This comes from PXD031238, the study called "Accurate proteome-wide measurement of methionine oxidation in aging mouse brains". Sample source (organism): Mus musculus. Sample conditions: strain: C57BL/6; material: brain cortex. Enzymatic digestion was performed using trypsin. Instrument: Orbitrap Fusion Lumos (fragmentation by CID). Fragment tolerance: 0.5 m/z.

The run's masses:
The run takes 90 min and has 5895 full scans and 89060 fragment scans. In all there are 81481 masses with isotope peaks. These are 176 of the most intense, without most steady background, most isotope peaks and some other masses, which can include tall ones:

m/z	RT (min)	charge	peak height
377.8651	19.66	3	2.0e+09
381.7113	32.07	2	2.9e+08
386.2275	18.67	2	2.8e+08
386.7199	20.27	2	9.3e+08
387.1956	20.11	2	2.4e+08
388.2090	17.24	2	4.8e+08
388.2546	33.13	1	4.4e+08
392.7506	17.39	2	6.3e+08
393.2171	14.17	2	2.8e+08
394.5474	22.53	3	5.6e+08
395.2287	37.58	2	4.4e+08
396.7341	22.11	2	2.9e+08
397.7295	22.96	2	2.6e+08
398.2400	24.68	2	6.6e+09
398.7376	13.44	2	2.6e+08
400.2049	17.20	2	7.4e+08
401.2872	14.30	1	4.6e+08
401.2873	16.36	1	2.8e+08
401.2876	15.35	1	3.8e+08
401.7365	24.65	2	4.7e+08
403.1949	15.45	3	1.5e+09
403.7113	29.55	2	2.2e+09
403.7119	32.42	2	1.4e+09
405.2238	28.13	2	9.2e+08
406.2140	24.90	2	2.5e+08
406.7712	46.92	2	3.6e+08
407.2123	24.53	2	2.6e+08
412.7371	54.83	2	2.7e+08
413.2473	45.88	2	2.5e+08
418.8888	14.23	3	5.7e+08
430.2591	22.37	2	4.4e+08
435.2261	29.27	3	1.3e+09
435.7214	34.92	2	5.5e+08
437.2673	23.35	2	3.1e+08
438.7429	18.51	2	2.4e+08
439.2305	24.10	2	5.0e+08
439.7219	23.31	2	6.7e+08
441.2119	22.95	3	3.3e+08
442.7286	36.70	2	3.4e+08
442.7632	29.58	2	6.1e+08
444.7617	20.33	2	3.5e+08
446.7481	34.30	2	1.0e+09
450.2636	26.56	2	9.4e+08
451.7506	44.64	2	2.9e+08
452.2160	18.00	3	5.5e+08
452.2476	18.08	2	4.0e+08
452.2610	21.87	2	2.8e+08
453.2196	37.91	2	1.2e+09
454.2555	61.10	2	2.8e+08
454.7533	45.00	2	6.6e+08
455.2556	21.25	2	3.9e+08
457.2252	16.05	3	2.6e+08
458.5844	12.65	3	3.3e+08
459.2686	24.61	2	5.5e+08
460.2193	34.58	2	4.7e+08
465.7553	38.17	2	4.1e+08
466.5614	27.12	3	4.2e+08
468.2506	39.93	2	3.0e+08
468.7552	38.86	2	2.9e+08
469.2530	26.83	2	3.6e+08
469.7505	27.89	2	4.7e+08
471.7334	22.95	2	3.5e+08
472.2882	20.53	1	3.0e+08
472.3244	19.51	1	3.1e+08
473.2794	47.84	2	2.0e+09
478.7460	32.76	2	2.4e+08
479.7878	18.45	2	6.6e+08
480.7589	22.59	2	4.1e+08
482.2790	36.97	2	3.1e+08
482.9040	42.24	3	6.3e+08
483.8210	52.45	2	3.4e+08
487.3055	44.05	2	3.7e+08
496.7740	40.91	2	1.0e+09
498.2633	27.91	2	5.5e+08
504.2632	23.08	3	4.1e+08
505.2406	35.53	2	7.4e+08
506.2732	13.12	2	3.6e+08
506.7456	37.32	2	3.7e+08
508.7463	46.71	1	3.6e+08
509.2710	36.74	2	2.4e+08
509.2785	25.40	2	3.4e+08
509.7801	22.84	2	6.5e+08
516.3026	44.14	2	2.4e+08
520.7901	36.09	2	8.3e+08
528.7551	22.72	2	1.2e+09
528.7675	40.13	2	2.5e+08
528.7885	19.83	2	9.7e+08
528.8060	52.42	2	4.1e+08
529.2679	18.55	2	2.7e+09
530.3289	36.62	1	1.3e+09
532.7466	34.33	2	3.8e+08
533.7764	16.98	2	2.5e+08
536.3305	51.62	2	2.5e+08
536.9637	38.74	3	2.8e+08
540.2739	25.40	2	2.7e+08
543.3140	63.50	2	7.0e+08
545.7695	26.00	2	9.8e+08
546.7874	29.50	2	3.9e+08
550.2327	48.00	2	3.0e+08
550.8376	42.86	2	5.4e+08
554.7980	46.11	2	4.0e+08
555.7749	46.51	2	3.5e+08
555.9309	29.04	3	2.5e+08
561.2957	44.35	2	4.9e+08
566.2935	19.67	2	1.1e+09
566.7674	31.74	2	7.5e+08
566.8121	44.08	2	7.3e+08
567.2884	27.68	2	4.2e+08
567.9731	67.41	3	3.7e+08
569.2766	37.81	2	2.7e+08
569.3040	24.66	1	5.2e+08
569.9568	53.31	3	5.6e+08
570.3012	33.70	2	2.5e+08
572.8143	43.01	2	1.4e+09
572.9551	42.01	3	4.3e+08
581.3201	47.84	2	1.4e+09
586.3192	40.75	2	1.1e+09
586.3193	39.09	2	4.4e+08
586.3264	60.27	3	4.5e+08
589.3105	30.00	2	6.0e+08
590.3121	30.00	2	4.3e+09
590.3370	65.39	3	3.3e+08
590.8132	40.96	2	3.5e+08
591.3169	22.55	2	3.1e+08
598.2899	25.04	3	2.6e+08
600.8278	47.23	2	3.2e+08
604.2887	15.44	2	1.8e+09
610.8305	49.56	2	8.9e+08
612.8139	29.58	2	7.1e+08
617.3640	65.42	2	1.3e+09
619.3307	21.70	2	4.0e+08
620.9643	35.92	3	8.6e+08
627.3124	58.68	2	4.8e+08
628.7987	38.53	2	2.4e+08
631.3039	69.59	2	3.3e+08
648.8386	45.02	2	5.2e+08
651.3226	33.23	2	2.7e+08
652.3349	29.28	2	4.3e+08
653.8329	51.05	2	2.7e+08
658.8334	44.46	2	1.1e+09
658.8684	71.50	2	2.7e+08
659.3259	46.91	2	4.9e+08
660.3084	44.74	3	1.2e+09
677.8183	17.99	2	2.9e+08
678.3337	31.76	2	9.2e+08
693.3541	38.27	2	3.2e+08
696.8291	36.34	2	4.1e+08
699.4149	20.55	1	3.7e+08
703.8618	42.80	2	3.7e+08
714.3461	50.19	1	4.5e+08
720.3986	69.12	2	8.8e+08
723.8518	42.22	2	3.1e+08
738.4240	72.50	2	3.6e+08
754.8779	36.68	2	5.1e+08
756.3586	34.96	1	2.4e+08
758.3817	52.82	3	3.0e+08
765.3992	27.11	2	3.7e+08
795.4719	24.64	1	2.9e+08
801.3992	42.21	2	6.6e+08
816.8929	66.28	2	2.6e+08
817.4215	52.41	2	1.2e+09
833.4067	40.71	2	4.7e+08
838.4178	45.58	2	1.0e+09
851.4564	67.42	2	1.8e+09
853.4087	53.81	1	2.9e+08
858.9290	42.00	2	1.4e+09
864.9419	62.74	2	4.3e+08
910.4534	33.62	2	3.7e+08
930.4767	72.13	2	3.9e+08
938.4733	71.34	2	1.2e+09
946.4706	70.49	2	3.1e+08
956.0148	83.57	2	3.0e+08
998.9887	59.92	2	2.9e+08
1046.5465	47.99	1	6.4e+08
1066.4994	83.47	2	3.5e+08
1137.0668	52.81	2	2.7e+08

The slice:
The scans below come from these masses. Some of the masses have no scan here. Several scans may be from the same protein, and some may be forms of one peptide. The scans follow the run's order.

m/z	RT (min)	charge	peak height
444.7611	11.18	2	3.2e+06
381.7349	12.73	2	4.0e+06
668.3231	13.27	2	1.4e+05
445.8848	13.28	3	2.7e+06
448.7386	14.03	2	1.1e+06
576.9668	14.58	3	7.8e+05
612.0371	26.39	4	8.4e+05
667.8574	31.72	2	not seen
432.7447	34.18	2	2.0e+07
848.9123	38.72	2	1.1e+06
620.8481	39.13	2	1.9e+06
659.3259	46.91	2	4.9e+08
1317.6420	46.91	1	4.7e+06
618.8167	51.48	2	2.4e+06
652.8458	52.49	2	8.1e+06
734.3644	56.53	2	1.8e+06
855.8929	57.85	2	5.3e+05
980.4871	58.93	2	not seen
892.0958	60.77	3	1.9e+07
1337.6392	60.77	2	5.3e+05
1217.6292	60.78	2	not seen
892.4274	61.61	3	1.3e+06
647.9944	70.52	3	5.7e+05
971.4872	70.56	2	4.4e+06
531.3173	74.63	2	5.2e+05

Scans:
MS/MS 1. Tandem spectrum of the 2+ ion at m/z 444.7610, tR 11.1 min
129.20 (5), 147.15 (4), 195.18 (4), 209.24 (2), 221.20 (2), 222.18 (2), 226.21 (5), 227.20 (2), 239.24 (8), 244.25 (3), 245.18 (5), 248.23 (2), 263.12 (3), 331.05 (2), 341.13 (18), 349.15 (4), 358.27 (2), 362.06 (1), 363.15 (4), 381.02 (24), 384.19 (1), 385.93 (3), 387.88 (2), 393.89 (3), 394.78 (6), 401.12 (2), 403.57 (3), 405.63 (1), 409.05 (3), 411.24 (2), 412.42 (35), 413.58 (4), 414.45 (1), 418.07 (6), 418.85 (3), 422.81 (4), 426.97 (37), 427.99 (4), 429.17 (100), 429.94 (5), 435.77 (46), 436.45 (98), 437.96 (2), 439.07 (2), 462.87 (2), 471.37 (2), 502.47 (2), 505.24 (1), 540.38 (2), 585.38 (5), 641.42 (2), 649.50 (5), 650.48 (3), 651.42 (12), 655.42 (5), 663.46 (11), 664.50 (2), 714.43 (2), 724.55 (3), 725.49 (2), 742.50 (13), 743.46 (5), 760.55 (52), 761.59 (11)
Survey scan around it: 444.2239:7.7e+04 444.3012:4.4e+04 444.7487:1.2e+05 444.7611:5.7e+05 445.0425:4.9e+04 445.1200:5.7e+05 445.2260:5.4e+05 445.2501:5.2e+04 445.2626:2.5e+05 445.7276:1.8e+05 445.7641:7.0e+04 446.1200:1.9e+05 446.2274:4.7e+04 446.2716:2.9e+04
Interpreted peaks: y1-H2O 129.20, y1 147.15, b2-NH3 209.24, b2 226.21, y2 248.23, y3 349.15, y7^2+ 381.02, prec-H2O^2+ 435.77, b5 540.38, b6 641.42, y6 663.46, y6 isotope 664.50, b7-H2O 724.55, b7 742.50, y7 760.55, y7 isotope 761.59
Candidates:
1. KPSQVTTK (confident, 98%)
Source protein: Glutamyl-tRNA(Gln) amidotransferase subunit B, mitochondrial (Gatb, Q99JT1)

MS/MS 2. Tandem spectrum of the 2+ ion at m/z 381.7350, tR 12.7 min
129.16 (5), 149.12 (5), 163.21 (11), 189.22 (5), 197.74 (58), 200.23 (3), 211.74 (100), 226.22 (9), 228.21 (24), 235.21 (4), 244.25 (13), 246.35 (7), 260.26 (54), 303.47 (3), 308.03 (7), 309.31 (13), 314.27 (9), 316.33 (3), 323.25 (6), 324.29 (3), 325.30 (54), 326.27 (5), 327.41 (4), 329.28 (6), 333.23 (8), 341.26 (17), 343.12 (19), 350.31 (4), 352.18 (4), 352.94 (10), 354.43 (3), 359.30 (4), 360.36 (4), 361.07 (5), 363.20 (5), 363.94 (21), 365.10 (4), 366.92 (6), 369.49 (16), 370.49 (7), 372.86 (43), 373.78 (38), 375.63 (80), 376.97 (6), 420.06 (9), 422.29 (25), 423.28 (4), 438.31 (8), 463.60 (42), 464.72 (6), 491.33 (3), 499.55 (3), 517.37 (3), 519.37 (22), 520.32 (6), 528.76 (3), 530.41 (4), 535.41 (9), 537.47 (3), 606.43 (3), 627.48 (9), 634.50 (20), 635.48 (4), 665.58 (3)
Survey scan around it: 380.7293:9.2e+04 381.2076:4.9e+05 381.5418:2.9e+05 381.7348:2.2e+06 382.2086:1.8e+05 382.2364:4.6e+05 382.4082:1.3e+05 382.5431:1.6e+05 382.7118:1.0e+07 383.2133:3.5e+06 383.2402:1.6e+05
Interpreted peaks: a2 200.23, b4^2+ 211.74, y2-H2O 226.22, b2 228.21, y2 244.25, b5^2+ 260.26, y3-H2O 323.25, b3 325.30, y3 341.26, prec-H2O^2+ 372.86, b4 422.29, b4 isotope 423.28, y4 438.31, a5 491.33, b5 519.37, b5 isotope 520.32, y5 535.41, y6 606.43
Candidates:
1. RAPPPPK (confident, 99%)
Source protein: SH3 and multiple ankyrin repeat domains protein 3 (Shank3, Q4ACU6)

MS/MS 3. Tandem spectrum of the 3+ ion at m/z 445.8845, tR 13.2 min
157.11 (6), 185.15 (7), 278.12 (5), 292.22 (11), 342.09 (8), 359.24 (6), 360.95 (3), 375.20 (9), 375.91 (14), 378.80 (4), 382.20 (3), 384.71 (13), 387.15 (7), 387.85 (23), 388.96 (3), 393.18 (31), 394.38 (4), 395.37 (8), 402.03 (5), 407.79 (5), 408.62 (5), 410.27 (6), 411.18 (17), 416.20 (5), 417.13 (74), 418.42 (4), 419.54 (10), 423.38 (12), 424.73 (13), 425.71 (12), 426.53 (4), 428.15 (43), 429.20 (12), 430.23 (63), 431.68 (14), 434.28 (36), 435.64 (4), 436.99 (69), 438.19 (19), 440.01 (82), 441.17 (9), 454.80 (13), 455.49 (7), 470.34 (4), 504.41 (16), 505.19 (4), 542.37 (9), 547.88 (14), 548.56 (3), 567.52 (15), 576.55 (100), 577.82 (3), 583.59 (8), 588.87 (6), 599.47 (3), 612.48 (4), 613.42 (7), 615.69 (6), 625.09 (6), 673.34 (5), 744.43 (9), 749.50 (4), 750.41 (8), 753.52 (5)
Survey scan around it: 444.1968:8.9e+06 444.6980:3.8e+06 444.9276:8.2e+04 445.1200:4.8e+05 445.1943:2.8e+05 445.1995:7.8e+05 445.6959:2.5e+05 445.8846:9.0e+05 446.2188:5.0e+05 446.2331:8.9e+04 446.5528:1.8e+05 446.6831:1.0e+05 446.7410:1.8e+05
Interpreted peaks: b2 185.15, y5^2+ 292.22, y3-NH3 342.09, y3 359.24, y11^3+ 384.71, b5-H2O 410.27, y12^3+ 417.13, b5 428.15, b5 isotope 429.20, b9-H2O^2+ 436.99, prec-H2O^3+ 440.01, y8^2+ 454.80, y9^2+ 504.41, y10^2+ 547.88, y11^2+ 576.55
Candidates:
1. SPGSVSTHHSSPR (confident, 99%)
Source protein: Membrane-associated guanylate kinase, WW and PDZ domain-containing protein 2 (Magi2, Q9WVQ1)

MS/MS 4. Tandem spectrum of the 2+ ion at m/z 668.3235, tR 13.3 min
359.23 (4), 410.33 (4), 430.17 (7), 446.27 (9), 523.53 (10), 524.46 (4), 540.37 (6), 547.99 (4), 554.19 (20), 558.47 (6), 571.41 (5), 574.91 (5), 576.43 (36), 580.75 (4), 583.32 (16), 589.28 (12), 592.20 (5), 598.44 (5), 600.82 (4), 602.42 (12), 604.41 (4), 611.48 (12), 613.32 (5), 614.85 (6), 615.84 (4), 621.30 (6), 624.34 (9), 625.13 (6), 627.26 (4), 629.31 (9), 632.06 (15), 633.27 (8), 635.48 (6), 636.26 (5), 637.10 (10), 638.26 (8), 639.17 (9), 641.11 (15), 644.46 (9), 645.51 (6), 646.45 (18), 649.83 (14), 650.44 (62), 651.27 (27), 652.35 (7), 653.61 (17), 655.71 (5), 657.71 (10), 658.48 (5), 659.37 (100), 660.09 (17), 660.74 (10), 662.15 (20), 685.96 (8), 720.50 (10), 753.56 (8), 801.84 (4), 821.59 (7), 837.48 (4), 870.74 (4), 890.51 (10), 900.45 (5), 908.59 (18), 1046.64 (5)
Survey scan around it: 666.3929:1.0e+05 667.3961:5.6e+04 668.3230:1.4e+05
Interpreted peaks: y3 359.23, b5-H2O 410.33, y4 446.27, y11^2+ 576.43, y5 583.32, b7-H2O 598.44, prec-H2O^2+ 659.37, y6 720.50, b8 753.56, y7 821.59, b9 890.51, y8 908.59, b11-H2O 1046.64
Candidates:
1. SPGSVSTHHSSPR (confident, 99%)
Source protein: Membrane-associated guanylate kinase, WW and PDZ domain-containing protein 2 (Magi2, Q9WVQ1)

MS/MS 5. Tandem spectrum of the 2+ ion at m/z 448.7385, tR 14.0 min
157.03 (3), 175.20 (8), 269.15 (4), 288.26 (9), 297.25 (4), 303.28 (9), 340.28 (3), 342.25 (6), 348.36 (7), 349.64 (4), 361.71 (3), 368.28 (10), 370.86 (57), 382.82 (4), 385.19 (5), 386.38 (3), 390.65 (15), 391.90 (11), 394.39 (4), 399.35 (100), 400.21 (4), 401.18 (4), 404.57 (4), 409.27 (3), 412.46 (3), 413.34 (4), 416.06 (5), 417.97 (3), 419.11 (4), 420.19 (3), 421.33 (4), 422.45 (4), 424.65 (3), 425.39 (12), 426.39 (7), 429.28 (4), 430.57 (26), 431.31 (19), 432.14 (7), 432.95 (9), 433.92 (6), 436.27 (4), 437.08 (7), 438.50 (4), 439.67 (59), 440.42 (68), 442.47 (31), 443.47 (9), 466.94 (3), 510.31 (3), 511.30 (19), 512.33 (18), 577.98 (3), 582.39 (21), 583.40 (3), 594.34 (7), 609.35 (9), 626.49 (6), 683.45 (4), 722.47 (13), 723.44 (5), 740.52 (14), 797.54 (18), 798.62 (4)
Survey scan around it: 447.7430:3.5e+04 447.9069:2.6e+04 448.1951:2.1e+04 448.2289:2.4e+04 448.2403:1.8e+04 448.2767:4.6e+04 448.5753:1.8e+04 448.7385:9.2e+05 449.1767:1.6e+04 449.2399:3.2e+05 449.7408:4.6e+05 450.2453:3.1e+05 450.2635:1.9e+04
Interpreted peaks: y1 175.20, y2 288.26, b5-NH3 368.28, y7^2+ 370.86, b5 385.19, y8^2+ 399.35, y3 425.39, prec-H2O^2+ 439.67, y4 512.33, b7 609.35, y5 626.49, y6 683.45, b8 722.47, y7 740.52, y8 797.54, y8 isotope 798.62
Candidates:
1. VGGGNSHLR (confident, 99%)
Source protein: GRB10-interacting GYF protein 1 (Gigyf1, Q99MR1)

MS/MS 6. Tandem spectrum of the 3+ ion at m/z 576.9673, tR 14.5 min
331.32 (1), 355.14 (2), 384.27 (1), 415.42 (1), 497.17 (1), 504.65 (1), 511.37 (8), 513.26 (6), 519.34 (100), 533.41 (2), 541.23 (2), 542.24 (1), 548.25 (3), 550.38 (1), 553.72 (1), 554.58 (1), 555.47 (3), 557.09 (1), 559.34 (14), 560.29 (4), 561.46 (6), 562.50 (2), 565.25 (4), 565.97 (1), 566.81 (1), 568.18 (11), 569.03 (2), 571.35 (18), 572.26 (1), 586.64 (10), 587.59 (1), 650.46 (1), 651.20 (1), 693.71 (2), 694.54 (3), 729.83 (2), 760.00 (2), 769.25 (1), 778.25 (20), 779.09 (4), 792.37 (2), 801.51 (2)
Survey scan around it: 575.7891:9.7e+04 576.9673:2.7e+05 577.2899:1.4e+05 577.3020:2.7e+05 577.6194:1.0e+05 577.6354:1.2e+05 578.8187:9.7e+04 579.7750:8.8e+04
Interpreted peaks: -
Candidates: no reliable match

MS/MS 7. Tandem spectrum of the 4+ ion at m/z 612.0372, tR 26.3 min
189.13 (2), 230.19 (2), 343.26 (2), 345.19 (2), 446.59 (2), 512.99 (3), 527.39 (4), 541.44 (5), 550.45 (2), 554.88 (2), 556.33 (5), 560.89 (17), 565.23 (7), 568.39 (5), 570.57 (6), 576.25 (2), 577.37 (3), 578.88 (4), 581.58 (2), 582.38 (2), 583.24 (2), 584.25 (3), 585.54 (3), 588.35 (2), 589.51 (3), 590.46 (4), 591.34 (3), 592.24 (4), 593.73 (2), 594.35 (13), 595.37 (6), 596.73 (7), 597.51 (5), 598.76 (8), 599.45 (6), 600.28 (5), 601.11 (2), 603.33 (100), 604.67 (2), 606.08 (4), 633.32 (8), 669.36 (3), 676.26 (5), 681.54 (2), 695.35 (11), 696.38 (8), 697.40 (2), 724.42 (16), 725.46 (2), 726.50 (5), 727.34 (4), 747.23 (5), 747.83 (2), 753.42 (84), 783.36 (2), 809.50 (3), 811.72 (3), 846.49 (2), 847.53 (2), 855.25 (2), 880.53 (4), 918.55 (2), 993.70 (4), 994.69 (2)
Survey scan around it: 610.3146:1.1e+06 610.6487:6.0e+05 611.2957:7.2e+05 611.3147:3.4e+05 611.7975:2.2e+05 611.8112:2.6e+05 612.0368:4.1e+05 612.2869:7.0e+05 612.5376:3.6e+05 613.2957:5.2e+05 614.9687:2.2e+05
Interpreted peaks: b2 189.13, y5 584.25, y11^2+ or y18^3+ 633.32, y20^3+ 695.35, y21^3+ 724.42, y13^2+ 726.50, y22^3+ 753.42, y7 809.50
Candidates:
1. STSSGETSSGLDADGHFKPSPQPR (confident, 98%)
Source protein: Microtubule-associated protein 9 (Map9, Q3TRR0)

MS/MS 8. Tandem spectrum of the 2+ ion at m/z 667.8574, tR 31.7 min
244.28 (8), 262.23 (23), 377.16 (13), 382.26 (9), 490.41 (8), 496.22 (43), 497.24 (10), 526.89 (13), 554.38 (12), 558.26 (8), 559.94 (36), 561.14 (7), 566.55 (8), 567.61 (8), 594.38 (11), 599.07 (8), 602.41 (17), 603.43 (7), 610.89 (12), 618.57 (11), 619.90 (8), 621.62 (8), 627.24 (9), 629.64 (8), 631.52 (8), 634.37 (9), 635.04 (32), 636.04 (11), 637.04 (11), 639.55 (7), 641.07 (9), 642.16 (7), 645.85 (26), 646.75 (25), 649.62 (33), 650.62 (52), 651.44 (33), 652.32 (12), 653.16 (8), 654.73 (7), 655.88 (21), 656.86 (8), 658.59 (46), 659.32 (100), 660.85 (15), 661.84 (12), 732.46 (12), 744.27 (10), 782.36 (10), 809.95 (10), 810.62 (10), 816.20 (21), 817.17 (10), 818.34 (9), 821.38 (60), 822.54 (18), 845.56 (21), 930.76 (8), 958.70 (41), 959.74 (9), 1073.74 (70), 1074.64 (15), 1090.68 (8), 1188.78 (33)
Interpreted peaks: y2-H2O 244.28, y2 262.23, y3 377.16, b4 or y4 490.41, b5 618.57, prec-H2O^2+ 659.32, b6 732.46, y7 or b7 845.56, b8 958.70, b8 isotope 959.74, b9 1073.74, b9 isotope 1074.64, b10 1188.78
Candidates:
1. RVYAQNLIDDK (confident, 99%)
Source protein: SH3 and multiple ankyrin repeat domains protein 3 (Shank3, Q4ACU6)

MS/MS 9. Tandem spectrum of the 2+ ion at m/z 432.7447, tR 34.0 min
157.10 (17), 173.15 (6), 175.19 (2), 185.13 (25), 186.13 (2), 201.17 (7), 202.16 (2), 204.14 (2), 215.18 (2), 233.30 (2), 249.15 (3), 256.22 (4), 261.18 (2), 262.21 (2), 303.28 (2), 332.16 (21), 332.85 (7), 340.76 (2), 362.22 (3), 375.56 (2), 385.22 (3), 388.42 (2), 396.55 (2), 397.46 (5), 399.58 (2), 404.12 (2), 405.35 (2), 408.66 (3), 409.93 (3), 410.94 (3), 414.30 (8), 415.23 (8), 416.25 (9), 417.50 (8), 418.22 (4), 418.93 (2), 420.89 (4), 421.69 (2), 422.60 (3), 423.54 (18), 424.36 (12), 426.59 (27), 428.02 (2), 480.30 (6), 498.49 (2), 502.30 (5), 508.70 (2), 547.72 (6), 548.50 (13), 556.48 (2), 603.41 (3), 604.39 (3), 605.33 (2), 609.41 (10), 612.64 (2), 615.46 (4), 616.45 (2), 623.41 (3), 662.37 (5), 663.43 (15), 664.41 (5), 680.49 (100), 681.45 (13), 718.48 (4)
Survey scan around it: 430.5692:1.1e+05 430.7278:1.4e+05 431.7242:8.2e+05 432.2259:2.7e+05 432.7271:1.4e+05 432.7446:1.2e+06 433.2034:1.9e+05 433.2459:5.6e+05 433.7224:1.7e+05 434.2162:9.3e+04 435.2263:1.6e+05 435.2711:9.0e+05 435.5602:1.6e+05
Interpreted peaks: a2 157.10, b2 185.13, b3 256.22, b4 385.22, y4 480.30, y5 609.41, y6-H2O 662.37, y6-NH3 663.43, y6-NH3 isotope 664.41, y6 680.49, y6 isotope 681.45, b7 718.48
Candidates:
1. ALAEGYLK (confident, 99%)
Source protein: Solute carrier organic anion transporter family member 1C1 (Slco1c1, Q9ERB5)

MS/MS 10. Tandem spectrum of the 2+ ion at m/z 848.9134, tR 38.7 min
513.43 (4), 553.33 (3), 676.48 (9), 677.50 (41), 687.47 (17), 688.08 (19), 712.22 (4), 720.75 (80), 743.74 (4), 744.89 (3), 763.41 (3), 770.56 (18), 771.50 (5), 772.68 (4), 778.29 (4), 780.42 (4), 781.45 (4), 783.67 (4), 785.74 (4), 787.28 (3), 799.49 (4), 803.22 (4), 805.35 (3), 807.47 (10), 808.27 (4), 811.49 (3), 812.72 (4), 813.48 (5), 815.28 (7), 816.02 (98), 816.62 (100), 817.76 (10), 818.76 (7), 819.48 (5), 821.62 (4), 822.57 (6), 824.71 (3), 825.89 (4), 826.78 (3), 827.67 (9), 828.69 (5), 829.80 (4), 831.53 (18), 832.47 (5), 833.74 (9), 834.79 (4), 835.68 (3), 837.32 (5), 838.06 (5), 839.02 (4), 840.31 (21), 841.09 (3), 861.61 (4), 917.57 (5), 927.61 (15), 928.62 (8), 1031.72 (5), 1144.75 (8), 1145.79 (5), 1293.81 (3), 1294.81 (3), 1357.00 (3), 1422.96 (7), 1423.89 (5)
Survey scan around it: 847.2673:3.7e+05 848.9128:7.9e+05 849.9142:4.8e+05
Interpreted peaks: b7 770.56, b7 isotope 771.50, y6 778.29, b8 917.57, b10 1144.75, b10 isotope 1145.79
Candidates:
1. AADLRQDFNLM(ox)EQK with an M+2 precursor (unlikely, 30%)
Source protein: Beta-adducin (Add2, Q9QYB8), if the peptide is right

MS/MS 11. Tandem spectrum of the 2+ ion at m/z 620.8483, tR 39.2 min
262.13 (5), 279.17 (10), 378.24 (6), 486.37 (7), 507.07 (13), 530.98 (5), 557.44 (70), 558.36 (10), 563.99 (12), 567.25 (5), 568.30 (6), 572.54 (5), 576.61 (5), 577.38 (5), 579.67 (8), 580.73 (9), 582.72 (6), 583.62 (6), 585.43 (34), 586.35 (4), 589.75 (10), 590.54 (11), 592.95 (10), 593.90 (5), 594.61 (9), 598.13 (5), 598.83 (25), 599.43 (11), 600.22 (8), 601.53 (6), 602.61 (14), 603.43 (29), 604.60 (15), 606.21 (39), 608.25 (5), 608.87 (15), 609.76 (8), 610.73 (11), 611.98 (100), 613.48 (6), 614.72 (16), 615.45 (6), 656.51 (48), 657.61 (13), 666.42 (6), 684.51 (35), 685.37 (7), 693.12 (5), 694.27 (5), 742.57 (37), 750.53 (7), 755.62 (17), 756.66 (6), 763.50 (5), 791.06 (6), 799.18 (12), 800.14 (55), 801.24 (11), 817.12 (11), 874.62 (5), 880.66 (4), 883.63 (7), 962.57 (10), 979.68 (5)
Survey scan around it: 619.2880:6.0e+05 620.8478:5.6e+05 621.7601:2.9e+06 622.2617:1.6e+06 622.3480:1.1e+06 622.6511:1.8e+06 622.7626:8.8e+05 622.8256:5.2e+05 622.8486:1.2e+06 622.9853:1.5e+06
Interpreted peaks: y2 262.13, b4 486.37, y9^2+ 507.07, y5 557.44, y5 isotope 558.36, b5-NH3 568.30, b5 585.43, b5 isotope 586.35, prec-H2O^2+ 611.98, y6 656.51, y6 isotope 657.61, b6-H2O 666.42, b6 684.51, b6 isotope 685.37, y7 755.62, y7 isotope 756.66, b7-H2O 763.50, b8 880.66, y8 883.63, b9-NH3 962.57, b9 979.68
Candidates:
1. LDEQVVPVVSR (confident, 99%)
Source protein: Frmpd3 (Frmpd3, A0A3G0YW97)

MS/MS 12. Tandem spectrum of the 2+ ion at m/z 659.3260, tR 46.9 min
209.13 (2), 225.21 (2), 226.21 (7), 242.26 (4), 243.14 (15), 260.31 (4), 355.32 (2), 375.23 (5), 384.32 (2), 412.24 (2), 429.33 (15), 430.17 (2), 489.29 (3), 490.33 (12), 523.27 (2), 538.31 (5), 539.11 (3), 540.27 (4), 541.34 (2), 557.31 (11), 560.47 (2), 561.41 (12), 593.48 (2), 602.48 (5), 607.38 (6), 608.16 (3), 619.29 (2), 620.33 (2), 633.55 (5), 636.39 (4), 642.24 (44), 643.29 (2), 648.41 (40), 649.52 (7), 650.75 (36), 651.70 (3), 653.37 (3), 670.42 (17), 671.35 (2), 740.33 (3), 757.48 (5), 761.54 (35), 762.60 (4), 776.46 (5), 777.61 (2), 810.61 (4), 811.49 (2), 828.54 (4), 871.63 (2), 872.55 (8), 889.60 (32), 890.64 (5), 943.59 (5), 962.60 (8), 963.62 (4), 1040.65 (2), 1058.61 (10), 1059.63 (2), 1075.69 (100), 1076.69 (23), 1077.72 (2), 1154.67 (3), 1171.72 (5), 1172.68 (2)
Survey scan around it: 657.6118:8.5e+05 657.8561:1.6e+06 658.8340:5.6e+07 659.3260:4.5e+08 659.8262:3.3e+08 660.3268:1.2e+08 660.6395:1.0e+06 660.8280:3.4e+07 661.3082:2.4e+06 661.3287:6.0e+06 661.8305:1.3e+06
Interpreted peaks: b2-H2O 225.21, b2-NH3 226.21, y2-H2O 242.26, b2 243.14, y2 260.31, y3 375.23, b3-NH3 412.24, b3 429.33, b3 isotope 430.17, y4 490.33, b4-NH3 540.27, b4-NH3 isotope 541.34, b4 557.31, y5 561.41, y10^2+ 602.48, y6 648.41, y6 isotope 649.52, prec-H2O^2+ 650.75, b5-NH3 653.37, b5 670.42, b5 isotope 671.35, b6 757.48, y7 761.54, y7 isotope 762.60, b7-H2O 810.61, b7 828.54, y8-H2O 871.63, y8-NH3 872.55, y8 889.60, y8 isotope 890.64, b8 943.59, b9-H2O 1040.65, b9 1058.61, b9 isotope 1059.63, y9 1075.69, y9 isotope 1076.69, b10-NH3 1154.67, b10 1171.72, b10 isotope 1172.68
Candidates:
1. NQWQLSADDLK (confident, 99%)
Source protein: 2',3'-cyclic-nucleotide 3'-phosphodiesterase (Cnp, P16330)

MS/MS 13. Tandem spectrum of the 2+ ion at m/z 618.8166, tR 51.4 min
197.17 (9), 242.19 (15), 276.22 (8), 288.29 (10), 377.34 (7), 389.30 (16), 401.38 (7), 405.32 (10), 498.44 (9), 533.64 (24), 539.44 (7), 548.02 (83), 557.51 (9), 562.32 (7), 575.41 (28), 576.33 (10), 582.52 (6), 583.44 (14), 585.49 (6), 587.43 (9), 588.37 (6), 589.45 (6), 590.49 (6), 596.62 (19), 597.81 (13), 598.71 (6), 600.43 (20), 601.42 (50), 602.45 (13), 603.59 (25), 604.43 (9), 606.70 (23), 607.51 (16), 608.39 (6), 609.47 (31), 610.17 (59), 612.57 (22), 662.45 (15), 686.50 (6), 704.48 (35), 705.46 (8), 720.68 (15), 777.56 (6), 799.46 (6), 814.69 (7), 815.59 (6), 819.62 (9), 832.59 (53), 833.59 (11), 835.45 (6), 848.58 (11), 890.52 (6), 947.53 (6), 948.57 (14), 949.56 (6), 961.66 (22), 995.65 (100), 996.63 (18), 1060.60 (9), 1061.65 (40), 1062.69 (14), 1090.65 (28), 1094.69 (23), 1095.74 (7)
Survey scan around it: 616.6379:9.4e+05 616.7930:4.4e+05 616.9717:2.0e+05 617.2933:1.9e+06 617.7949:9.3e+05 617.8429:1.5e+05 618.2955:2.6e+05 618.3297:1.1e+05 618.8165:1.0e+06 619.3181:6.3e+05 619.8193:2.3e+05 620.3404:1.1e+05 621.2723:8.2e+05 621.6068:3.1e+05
Interpreted peaks: b3 242.19, y2 276.22, a4 377.34, y3 389.30, b4 405.32, y7^2+ 498.44, y8^2+ 548.02, y4-H2O 557.51, y4 575.41, y4 isotope 576.33, y9^2+ 583.44, prec-H2O^2+ 610.17, b6 662.45, y5-H2O 686.50, y5 704.48, y5 isotope 705.46, y6-H2O 814.69, y6 832.59, y6 isotope 833.59, b7 848.58, b8 961.66, y7 995.65, y7 isotope 996.63, b9 1090.65, y8 1094.69, y8 isotope 1095.74
Candidates:
1. AAVYQEWLEK (confident, 99%)
Source protein: Microtubule-associated protein 9 (Map9, Q3TRR0)

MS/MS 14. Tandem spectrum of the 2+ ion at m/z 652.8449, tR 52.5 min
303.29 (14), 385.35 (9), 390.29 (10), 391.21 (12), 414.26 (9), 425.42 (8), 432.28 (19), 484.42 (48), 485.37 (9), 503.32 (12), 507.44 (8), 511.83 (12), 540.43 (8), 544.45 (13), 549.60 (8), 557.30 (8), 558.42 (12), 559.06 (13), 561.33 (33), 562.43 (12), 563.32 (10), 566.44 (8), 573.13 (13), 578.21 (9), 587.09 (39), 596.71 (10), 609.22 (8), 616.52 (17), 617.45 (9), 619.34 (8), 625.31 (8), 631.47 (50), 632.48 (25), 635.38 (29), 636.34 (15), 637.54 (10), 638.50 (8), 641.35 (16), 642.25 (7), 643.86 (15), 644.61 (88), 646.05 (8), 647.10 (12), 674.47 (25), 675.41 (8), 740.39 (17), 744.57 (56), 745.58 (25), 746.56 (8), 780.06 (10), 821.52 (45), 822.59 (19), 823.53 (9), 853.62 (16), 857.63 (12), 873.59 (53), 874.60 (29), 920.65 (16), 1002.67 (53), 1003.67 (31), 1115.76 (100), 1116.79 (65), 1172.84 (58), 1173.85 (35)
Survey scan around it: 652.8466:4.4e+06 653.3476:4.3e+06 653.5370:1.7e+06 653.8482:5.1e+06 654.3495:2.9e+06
Interpreted peaks: y3 303.29, b4 385.35, y4 432.28, b5 484.42, b5 isotope 485.37, b10^2+ 558.42, y5 561.33, y5 isotope 562.43, b11^2+ 587.09, b6 631.47, b6 isotope 632.48, prec-H2O^2+ 643.86, y6 674.47, y6 isotope 675.41, b7 744.57, b7 isotope 745.58, y7 821.52, y7 isotope 822.59, b8 873.59, b8 isotope 874.60, y8 920.65, b9 1002.67, b9 isotope 1003.67, b10 1115.76, b10 isotope 1116.79, b11 1172.84, b11 isotope 1173.85
Candidates:
1. KAGQVFLEELGN (confident, 99%)
Source protein: 2',3'-cyclic-nucleotide 3'-phosphodiesterase (Cnp, P16330)

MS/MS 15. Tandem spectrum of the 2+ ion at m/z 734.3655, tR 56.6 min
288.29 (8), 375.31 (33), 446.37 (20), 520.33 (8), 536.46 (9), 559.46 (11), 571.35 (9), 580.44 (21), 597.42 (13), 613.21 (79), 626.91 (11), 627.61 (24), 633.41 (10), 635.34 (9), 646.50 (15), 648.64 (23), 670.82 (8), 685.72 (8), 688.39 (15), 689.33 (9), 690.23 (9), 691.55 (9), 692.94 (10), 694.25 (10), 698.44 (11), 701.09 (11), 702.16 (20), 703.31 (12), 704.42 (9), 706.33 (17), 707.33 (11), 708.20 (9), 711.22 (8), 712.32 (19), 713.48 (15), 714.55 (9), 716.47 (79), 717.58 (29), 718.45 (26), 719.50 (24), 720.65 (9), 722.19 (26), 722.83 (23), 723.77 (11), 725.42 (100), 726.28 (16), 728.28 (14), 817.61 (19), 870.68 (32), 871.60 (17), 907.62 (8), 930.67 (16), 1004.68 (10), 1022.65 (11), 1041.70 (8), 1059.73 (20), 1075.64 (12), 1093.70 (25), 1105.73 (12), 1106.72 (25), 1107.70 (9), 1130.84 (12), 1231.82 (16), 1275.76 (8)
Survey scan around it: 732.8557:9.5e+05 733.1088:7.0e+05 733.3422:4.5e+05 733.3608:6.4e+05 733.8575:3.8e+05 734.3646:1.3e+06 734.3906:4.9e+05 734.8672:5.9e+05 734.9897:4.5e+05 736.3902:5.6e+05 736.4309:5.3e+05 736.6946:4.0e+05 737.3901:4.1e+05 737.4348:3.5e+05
Interpreted peaks: y2 288.29, y3 375.31, y4 446.37, b5 536.46, y5 559.46, y6 688.39, y7 817.61, b8 907.62, y8 930.67, y9-H2O 1041.70, y9 1059.73, y10 1130.84, y11 1231.82
Candidates:
1. SM(ox)TAELEELASIR with an M+2 precursor (probable, 90%)
Source protein: SH3 and multiple ankyrin repeat domains protein 3 (Shank3, Q4ACU6)

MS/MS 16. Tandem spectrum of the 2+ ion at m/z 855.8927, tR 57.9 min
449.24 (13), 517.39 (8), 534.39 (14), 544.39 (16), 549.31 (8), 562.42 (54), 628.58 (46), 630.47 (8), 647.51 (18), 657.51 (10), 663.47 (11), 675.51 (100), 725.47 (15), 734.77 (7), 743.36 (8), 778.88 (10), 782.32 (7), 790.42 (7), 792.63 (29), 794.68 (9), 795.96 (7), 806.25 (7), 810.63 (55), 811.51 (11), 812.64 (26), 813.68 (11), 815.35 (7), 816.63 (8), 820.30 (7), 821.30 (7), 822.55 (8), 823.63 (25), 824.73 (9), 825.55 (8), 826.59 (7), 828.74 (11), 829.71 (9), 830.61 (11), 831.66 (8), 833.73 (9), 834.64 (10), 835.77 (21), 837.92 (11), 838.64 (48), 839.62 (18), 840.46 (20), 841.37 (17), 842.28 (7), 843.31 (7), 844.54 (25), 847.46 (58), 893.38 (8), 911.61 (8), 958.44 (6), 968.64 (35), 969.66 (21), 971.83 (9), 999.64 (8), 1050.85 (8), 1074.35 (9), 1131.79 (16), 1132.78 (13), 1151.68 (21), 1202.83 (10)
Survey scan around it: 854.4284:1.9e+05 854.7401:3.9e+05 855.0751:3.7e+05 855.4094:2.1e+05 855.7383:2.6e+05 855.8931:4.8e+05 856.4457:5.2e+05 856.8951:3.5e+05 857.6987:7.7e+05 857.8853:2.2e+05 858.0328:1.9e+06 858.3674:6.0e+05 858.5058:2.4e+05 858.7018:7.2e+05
Interpreted peaks: y5 549.31, y6 663.47, y12^2+ 675.51, y7-H2O 792.63, y7 810.63, y7 isotope 811.51, y8 911.61, y9 968.64, y9 isotope 969.66, y10 1131.79, y10 isotope 1132.78, y11 1202.83
Candidates:
1. GTSNM(ox)AYGTFNFLGGR with an M+2 precursor (confident, 98%)
Source protein: Netrin receptor UNC5A (Unc5a, Q8K1S4)

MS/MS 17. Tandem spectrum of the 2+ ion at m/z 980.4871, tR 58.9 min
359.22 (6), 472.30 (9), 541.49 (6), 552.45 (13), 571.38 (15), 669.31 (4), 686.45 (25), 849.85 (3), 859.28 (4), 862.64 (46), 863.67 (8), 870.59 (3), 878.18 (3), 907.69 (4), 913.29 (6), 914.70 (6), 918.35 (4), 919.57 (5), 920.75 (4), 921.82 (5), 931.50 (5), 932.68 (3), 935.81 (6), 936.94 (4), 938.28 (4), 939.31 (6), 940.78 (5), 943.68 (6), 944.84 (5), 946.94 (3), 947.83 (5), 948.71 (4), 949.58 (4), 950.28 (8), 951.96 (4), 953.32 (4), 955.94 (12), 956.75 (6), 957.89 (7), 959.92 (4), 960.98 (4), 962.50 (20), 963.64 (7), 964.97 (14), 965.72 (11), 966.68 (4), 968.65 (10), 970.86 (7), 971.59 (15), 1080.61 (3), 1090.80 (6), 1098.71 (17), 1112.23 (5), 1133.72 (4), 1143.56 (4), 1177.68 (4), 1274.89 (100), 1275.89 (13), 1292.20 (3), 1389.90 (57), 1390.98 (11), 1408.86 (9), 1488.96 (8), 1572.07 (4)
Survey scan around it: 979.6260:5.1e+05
Interpreted peaks: b3 359.22, b4 472.30, y4 552.45, b5 571.38, b6 686.45, y15^2+ 859.28, y7 862.64, y7 isotope 863.67, b8 870.59, prec-H2O^2+ 971.59, b10-H2O 1080.61, y9 1090.80, b10 1098.71, y11 1274.89, y11 isotope 1275.89, y12 1389.90, y12 isotope 1390.98, b13 1408.86, y13 1488.96
Candidates:
1. NEDLVDPSLDPNVYITR (confident, 99%)
Source protein: Netrin receptor UNC5A (Unc5a, Q8K1S4)

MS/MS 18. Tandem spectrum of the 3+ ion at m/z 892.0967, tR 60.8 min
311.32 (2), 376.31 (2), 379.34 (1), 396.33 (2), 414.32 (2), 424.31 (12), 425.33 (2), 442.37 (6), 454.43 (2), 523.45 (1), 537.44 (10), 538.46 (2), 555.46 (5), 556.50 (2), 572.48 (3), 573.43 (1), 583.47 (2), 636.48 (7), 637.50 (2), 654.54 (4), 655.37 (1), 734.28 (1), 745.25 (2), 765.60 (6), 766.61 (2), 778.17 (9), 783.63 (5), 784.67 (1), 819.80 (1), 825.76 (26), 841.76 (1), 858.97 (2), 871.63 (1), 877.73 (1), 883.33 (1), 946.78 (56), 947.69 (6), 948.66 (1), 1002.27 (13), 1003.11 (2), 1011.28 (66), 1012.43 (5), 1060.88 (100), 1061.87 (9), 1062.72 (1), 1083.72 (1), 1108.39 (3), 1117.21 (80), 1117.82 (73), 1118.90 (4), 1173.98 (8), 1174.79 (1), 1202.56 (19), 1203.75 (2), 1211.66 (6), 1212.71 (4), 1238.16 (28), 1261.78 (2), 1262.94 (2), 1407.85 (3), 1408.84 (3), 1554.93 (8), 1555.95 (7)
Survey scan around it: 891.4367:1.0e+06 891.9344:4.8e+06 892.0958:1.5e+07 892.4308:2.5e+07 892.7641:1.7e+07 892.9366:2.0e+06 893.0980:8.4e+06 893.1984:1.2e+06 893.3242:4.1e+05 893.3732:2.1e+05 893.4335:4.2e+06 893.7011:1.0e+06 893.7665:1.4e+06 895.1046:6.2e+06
Interpreted peaks: b4-H2O 311.32, b5-H2O 424.31, b5-H2O isotope 425.33, b5 442.37, b6-H2O 537.44, b6-H2O isotope 538.46, b6 555.46, b6 isotope 556.50, b7-H2O 636.48, b7-H2O isotope 637.50, b7 654.54, b7 isotope 655.37, y20^3+ 745.25, b8-H2O 765.60, b8-H2O isotope 766.61, b8 783.63, b8 isotope 784.67, y23^3+ 825.76, y17^2+ 946.78, y18-H2O^2+ 1002.27, y18^2+ 1011.28, y19^2+ 1060.88, y20^2+ 1117.21, y21^2+ 1173.98, y22^2+ 1202.56
Candidates:
1. TVAGIIVEPIQSEGGDNHASDDFFR (probable, 90%)
Source protein: 4-aminobutyrate aminotransferase, mitochondrial (Abat, P61922)

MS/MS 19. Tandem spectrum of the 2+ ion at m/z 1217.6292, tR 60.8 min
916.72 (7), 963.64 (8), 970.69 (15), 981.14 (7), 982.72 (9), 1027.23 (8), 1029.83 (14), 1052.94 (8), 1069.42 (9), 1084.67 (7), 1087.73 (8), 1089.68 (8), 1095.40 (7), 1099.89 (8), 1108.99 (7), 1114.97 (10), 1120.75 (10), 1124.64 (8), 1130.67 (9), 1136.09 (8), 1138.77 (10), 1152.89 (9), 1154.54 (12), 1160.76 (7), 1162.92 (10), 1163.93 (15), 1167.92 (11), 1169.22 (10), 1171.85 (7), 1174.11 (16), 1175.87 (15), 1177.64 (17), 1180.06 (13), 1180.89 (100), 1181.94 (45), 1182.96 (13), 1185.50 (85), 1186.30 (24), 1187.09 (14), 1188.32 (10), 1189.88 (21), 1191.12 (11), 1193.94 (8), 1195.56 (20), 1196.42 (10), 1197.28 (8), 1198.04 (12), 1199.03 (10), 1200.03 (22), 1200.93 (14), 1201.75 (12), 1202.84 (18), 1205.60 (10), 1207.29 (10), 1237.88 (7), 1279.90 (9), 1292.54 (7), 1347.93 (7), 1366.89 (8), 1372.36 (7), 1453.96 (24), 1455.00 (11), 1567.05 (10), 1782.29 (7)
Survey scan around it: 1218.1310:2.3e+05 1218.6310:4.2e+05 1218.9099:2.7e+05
Interpreted peaks: b8-NH3 963.64, y9 970.69, y19^2+ 1029.83, b10 1154.54, y11 1180.89, y11 isotope 1181.94, y12 1279.90, y13 1366.89, y14 1453.96, y14 isotope 1455.00, y15 1567.05, y17 1782.29
Candidates:
1. M(ox)LDLYSQISSVPIGYNHPALAK with an M+1 precursor (probable, 85%)
Source protein: 4-aminobutyrate aminotransferase, mitochondrial (Abat, P61922)

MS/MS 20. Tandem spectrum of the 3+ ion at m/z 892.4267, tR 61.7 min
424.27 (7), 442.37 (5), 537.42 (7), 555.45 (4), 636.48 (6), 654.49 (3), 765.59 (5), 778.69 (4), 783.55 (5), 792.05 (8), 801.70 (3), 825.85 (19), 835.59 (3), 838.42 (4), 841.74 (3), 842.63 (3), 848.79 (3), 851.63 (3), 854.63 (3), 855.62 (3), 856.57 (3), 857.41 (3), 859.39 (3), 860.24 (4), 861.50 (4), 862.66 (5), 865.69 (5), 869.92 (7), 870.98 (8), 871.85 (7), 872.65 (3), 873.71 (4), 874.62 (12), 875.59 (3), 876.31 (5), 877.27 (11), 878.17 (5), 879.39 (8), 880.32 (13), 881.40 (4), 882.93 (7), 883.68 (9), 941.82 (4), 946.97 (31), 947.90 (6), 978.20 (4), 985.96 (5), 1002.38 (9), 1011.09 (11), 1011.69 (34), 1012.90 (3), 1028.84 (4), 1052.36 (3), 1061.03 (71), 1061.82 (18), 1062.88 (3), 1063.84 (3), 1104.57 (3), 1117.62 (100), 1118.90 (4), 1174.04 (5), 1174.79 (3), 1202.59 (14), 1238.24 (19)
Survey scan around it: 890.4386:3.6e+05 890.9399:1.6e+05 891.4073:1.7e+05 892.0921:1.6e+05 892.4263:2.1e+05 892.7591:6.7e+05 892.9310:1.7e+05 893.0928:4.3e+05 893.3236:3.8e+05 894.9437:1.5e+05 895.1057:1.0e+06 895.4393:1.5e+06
Interpreted peaks: b5-H2O 424.27, b5 442.37, b7 654.49, b8 783.55, y23^3+ 825.85, y7 857.41, b9 880.32, b9 isotope 881.40, y17^2+ 946.97, y18-H2O^2+ 1002.38, y18^2+ 1011.69, y19^2+ 1061.03, y20^2+ 1117.62, y21^2+ 1174.04, y22^2+ 1202.59, y23^2+ 1238.24
Candidates:
1. TVAGIIVEPIQSEGGDN(deam)HASDDFFR (unlikely, 30%)
2. TVAGIIVEPIQ(deam)SEGGDNHASDDFFR (unlikely, 10%)
Source protein: 4-aminobutyrate aminotransferase, mitochondrial (Abat, P61922), if the peptide is right

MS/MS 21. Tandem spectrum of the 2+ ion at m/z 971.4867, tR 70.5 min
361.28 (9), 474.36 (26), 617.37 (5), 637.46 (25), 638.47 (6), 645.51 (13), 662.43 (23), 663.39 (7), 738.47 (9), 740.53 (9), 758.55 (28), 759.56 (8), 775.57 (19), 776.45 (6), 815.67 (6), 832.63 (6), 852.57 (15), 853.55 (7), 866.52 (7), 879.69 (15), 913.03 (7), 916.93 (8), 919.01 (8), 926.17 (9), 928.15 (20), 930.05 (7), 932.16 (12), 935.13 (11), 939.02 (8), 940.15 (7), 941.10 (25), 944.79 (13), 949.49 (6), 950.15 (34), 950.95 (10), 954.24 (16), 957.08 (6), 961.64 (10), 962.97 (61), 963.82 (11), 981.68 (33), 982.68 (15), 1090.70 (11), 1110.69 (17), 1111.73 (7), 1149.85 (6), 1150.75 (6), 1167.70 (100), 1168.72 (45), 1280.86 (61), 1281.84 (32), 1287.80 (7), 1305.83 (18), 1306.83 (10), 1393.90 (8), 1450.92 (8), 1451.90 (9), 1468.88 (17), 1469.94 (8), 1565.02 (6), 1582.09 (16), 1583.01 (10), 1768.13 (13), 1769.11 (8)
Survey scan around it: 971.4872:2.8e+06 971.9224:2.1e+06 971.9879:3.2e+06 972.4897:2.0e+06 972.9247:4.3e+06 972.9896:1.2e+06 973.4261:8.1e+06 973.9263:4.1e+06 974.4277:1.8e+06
Interpreted peaks: y2 361.28, y3 474.36, y4 637.46, y4 isotope 638.47, b6-NH3 645.51, b6 662.43, b6 isotope 663.39, y5 738.47, b7-NH3 758.55, b7-NH3 isotope 759.56, b7 775.57, b7 isotope 776.45, b8-NH3 815.67, b8 832.63, y6 852.57, y6 isotope 853.55, y14^2+ 879.69, b9 961.64, prec-H2O^2+ 962.97, y7 981.68, y7 isotope 982.68, b10 1090.70, y8 1110.69, y8 isotope 1111.73, y9-NH3 1150.75, y9 1167.70, y9 isotope 1168.72, y10 1280.86, y10 isotope 1281.84, b12-H2O 1287.80, b12 1305.83, b12 isotope 1306.83, y11 1393.90, b13-H2O 1450.92, b13-NH3 1451.90, b13 1468.88, b13 isotope 1469.94, b14-NH3 1565.02, b15 1768.13, b15 isotope 1769.11
Candidates:
1. ALYSNILGEENTYLWR (confident, 99%)
Source protein: Solute carrier family 25 member 3 (Slc25a3, Q8VEM8)

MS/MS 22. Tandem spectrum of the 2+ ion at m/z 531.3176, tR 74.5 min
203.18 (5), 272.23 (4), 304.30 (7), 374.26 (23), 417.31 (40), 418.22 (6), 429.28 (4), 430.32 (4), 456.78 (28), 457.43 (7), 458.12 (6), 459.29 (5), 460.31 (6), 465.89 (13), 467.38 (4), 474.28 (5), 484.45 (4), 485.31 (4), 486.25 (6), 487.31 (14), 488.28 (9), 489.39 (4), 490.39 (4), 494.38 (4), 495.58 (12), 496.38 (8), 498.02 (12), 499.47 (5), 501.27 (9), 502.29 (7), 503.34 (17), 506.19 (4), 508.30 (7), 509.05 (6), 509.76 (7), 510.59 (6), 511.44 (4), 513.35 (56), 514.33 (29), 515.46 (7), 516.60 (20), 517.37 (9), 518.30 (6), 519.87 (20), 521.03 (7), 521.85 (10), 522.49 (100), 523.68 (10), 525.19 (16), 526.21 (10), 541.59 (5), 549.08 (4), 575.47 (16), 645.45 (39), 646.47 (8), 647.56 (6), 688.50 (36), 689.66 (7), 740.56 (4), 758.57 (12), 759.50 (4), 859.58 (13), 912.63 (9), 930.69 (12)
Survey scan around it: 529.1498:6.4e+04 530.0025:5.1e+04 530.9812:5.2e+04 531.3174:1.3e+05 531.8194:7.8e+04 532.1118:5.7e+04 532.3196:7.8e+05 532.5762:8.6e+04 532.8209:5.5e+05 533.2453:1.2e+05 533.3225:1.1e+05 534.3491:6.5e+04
Interpreted peaks: y2 203.18, y3 304.30, b3 374.26, y4 417.31, y4 isotope 418.22, b4 487.31, prec-H2O^2+ 522.49, y6 575.47, b6 645.45, b6 isotope 646.47, y7 688.50, y7 isotope 689.66, b7-H2O 740.56, b7 758.57, b7 isotope 759.50, b8 859.58, b9-H2O 912.63, b9 930.69
Candidates:
1. IIM(ox)IGTLTAL (confident, 99%)
Source protein: Solute carrier family 25 member 3 (Slc25a3, Q8VEM8)

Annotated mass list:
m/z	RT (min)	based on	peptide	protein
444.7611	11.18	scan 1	KPSQVTTK	Gatb
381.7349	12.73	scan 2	RAPPPPK	Shank3
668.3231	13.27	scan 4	SPGSVSTHHSSPR	Magi2
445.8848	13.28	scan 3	SPGSVSTHHSSPR	Magi2
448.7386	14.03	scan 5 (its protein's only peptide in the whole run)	VGGGNSHLR	Gigyf1 (rests on one peptide)
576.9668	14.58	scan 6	no label	-
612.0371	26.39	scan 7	STSSGETSSGLDADGHFKPSPQPR	Map9
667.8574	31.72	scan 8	RVYAQNLIDDK	Shank3
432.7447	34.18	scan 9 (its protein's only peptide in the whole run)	ALAEGYLK	Slco1c1 (rests on one peptide)
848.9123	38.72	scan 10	AADLRQDFNLM(ox)EQK with an M+2 precursor (only a guess)	Add2, if the peptide is right
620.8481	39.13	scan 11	LDEQVVPVVSR	Frmpd3
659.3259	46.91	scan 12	NQWQLSADDLK	Cnp
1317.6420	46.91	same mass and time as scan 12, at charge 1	NQWQLSADDLK	Cnp
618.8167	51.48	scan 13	AAVYQEWLEK	Map9
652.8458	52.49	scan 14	KAGQVFLEELGN	Cnp
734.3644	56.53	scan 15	SM(ox)TAELEELASIR with an M+2 precursor	Shank3
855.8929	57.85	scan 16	GTSNM(ox)AYGTFNFLGGR with an M+2 precursor	Unc5a
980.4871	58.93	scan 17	NEDLVDPSLDPNVYITR	Unc5a
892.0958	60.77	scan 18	TVAGIIVEPIQSEGGDNHASDDFFR	Abat
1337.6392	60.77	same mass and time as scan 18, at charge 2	TVAGIIVEPIQSEGGDNHASDDFFR	Abat
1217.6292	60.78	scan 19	M(ox)LDLYSQISSVPIGYNHPALAK with an M+1 precursor	Abat
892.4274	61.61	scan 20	TVAGIIVEPIQSEGGDN(deam)HASDDFFR (only a guess)	Abat, if the peptide is right
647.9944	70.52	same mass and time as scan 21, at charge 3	ALYSNILGEENTYLWR	Slc25a3
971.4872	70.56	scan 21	ALYSNILGEENTYLWR	Slc25a3
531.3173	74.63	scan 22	IIM(ox)IGTLTAL	Slc25a3

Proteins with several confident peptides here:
- Scans 2, 8 and 15: 3 peptides of SH3 and multiple ankyrin repeat domains protein 3 (Shank3, Q4ACU6). These scans cover residues 95-105, 675-681 and 694-706 of its 1730 residues.
- Scans 7 and 13: 2 peptides of Microtubule-associated protein 9 (Map9, Q3TRR0). These scans cover residues 158-181 and 425-434 of its 646 residues.
- Scans 12 and 14: 2 peptides of 2',3'-cyclic-nucleotide 3'-phosphodiesterase (Cnp, P16330). These scans cover residues 164-174 and 203-214 of its 420 residues.
- Scans 16 and 17: 2 peptides of Netrin receptor UNC5A (Unc5a, Q8K1S4). These scans cover residues 186-202 and 494-509 of its 898 residues.
- Scans 18 and 19: 2 peptides of 4-aminobutyrate aminotransferase, mitochondrial (Abat, P61922). These scans cover residues 93-114 and 286-310 of its 500 residues. Scan 20 may belong here too.
- Scans 21 and 22: 2 peptides of Solute carrier family 25 member 3 (Slc25a3, Q8VEM8). These scans cover residues 141-156 and 314-323 of its 357 residues.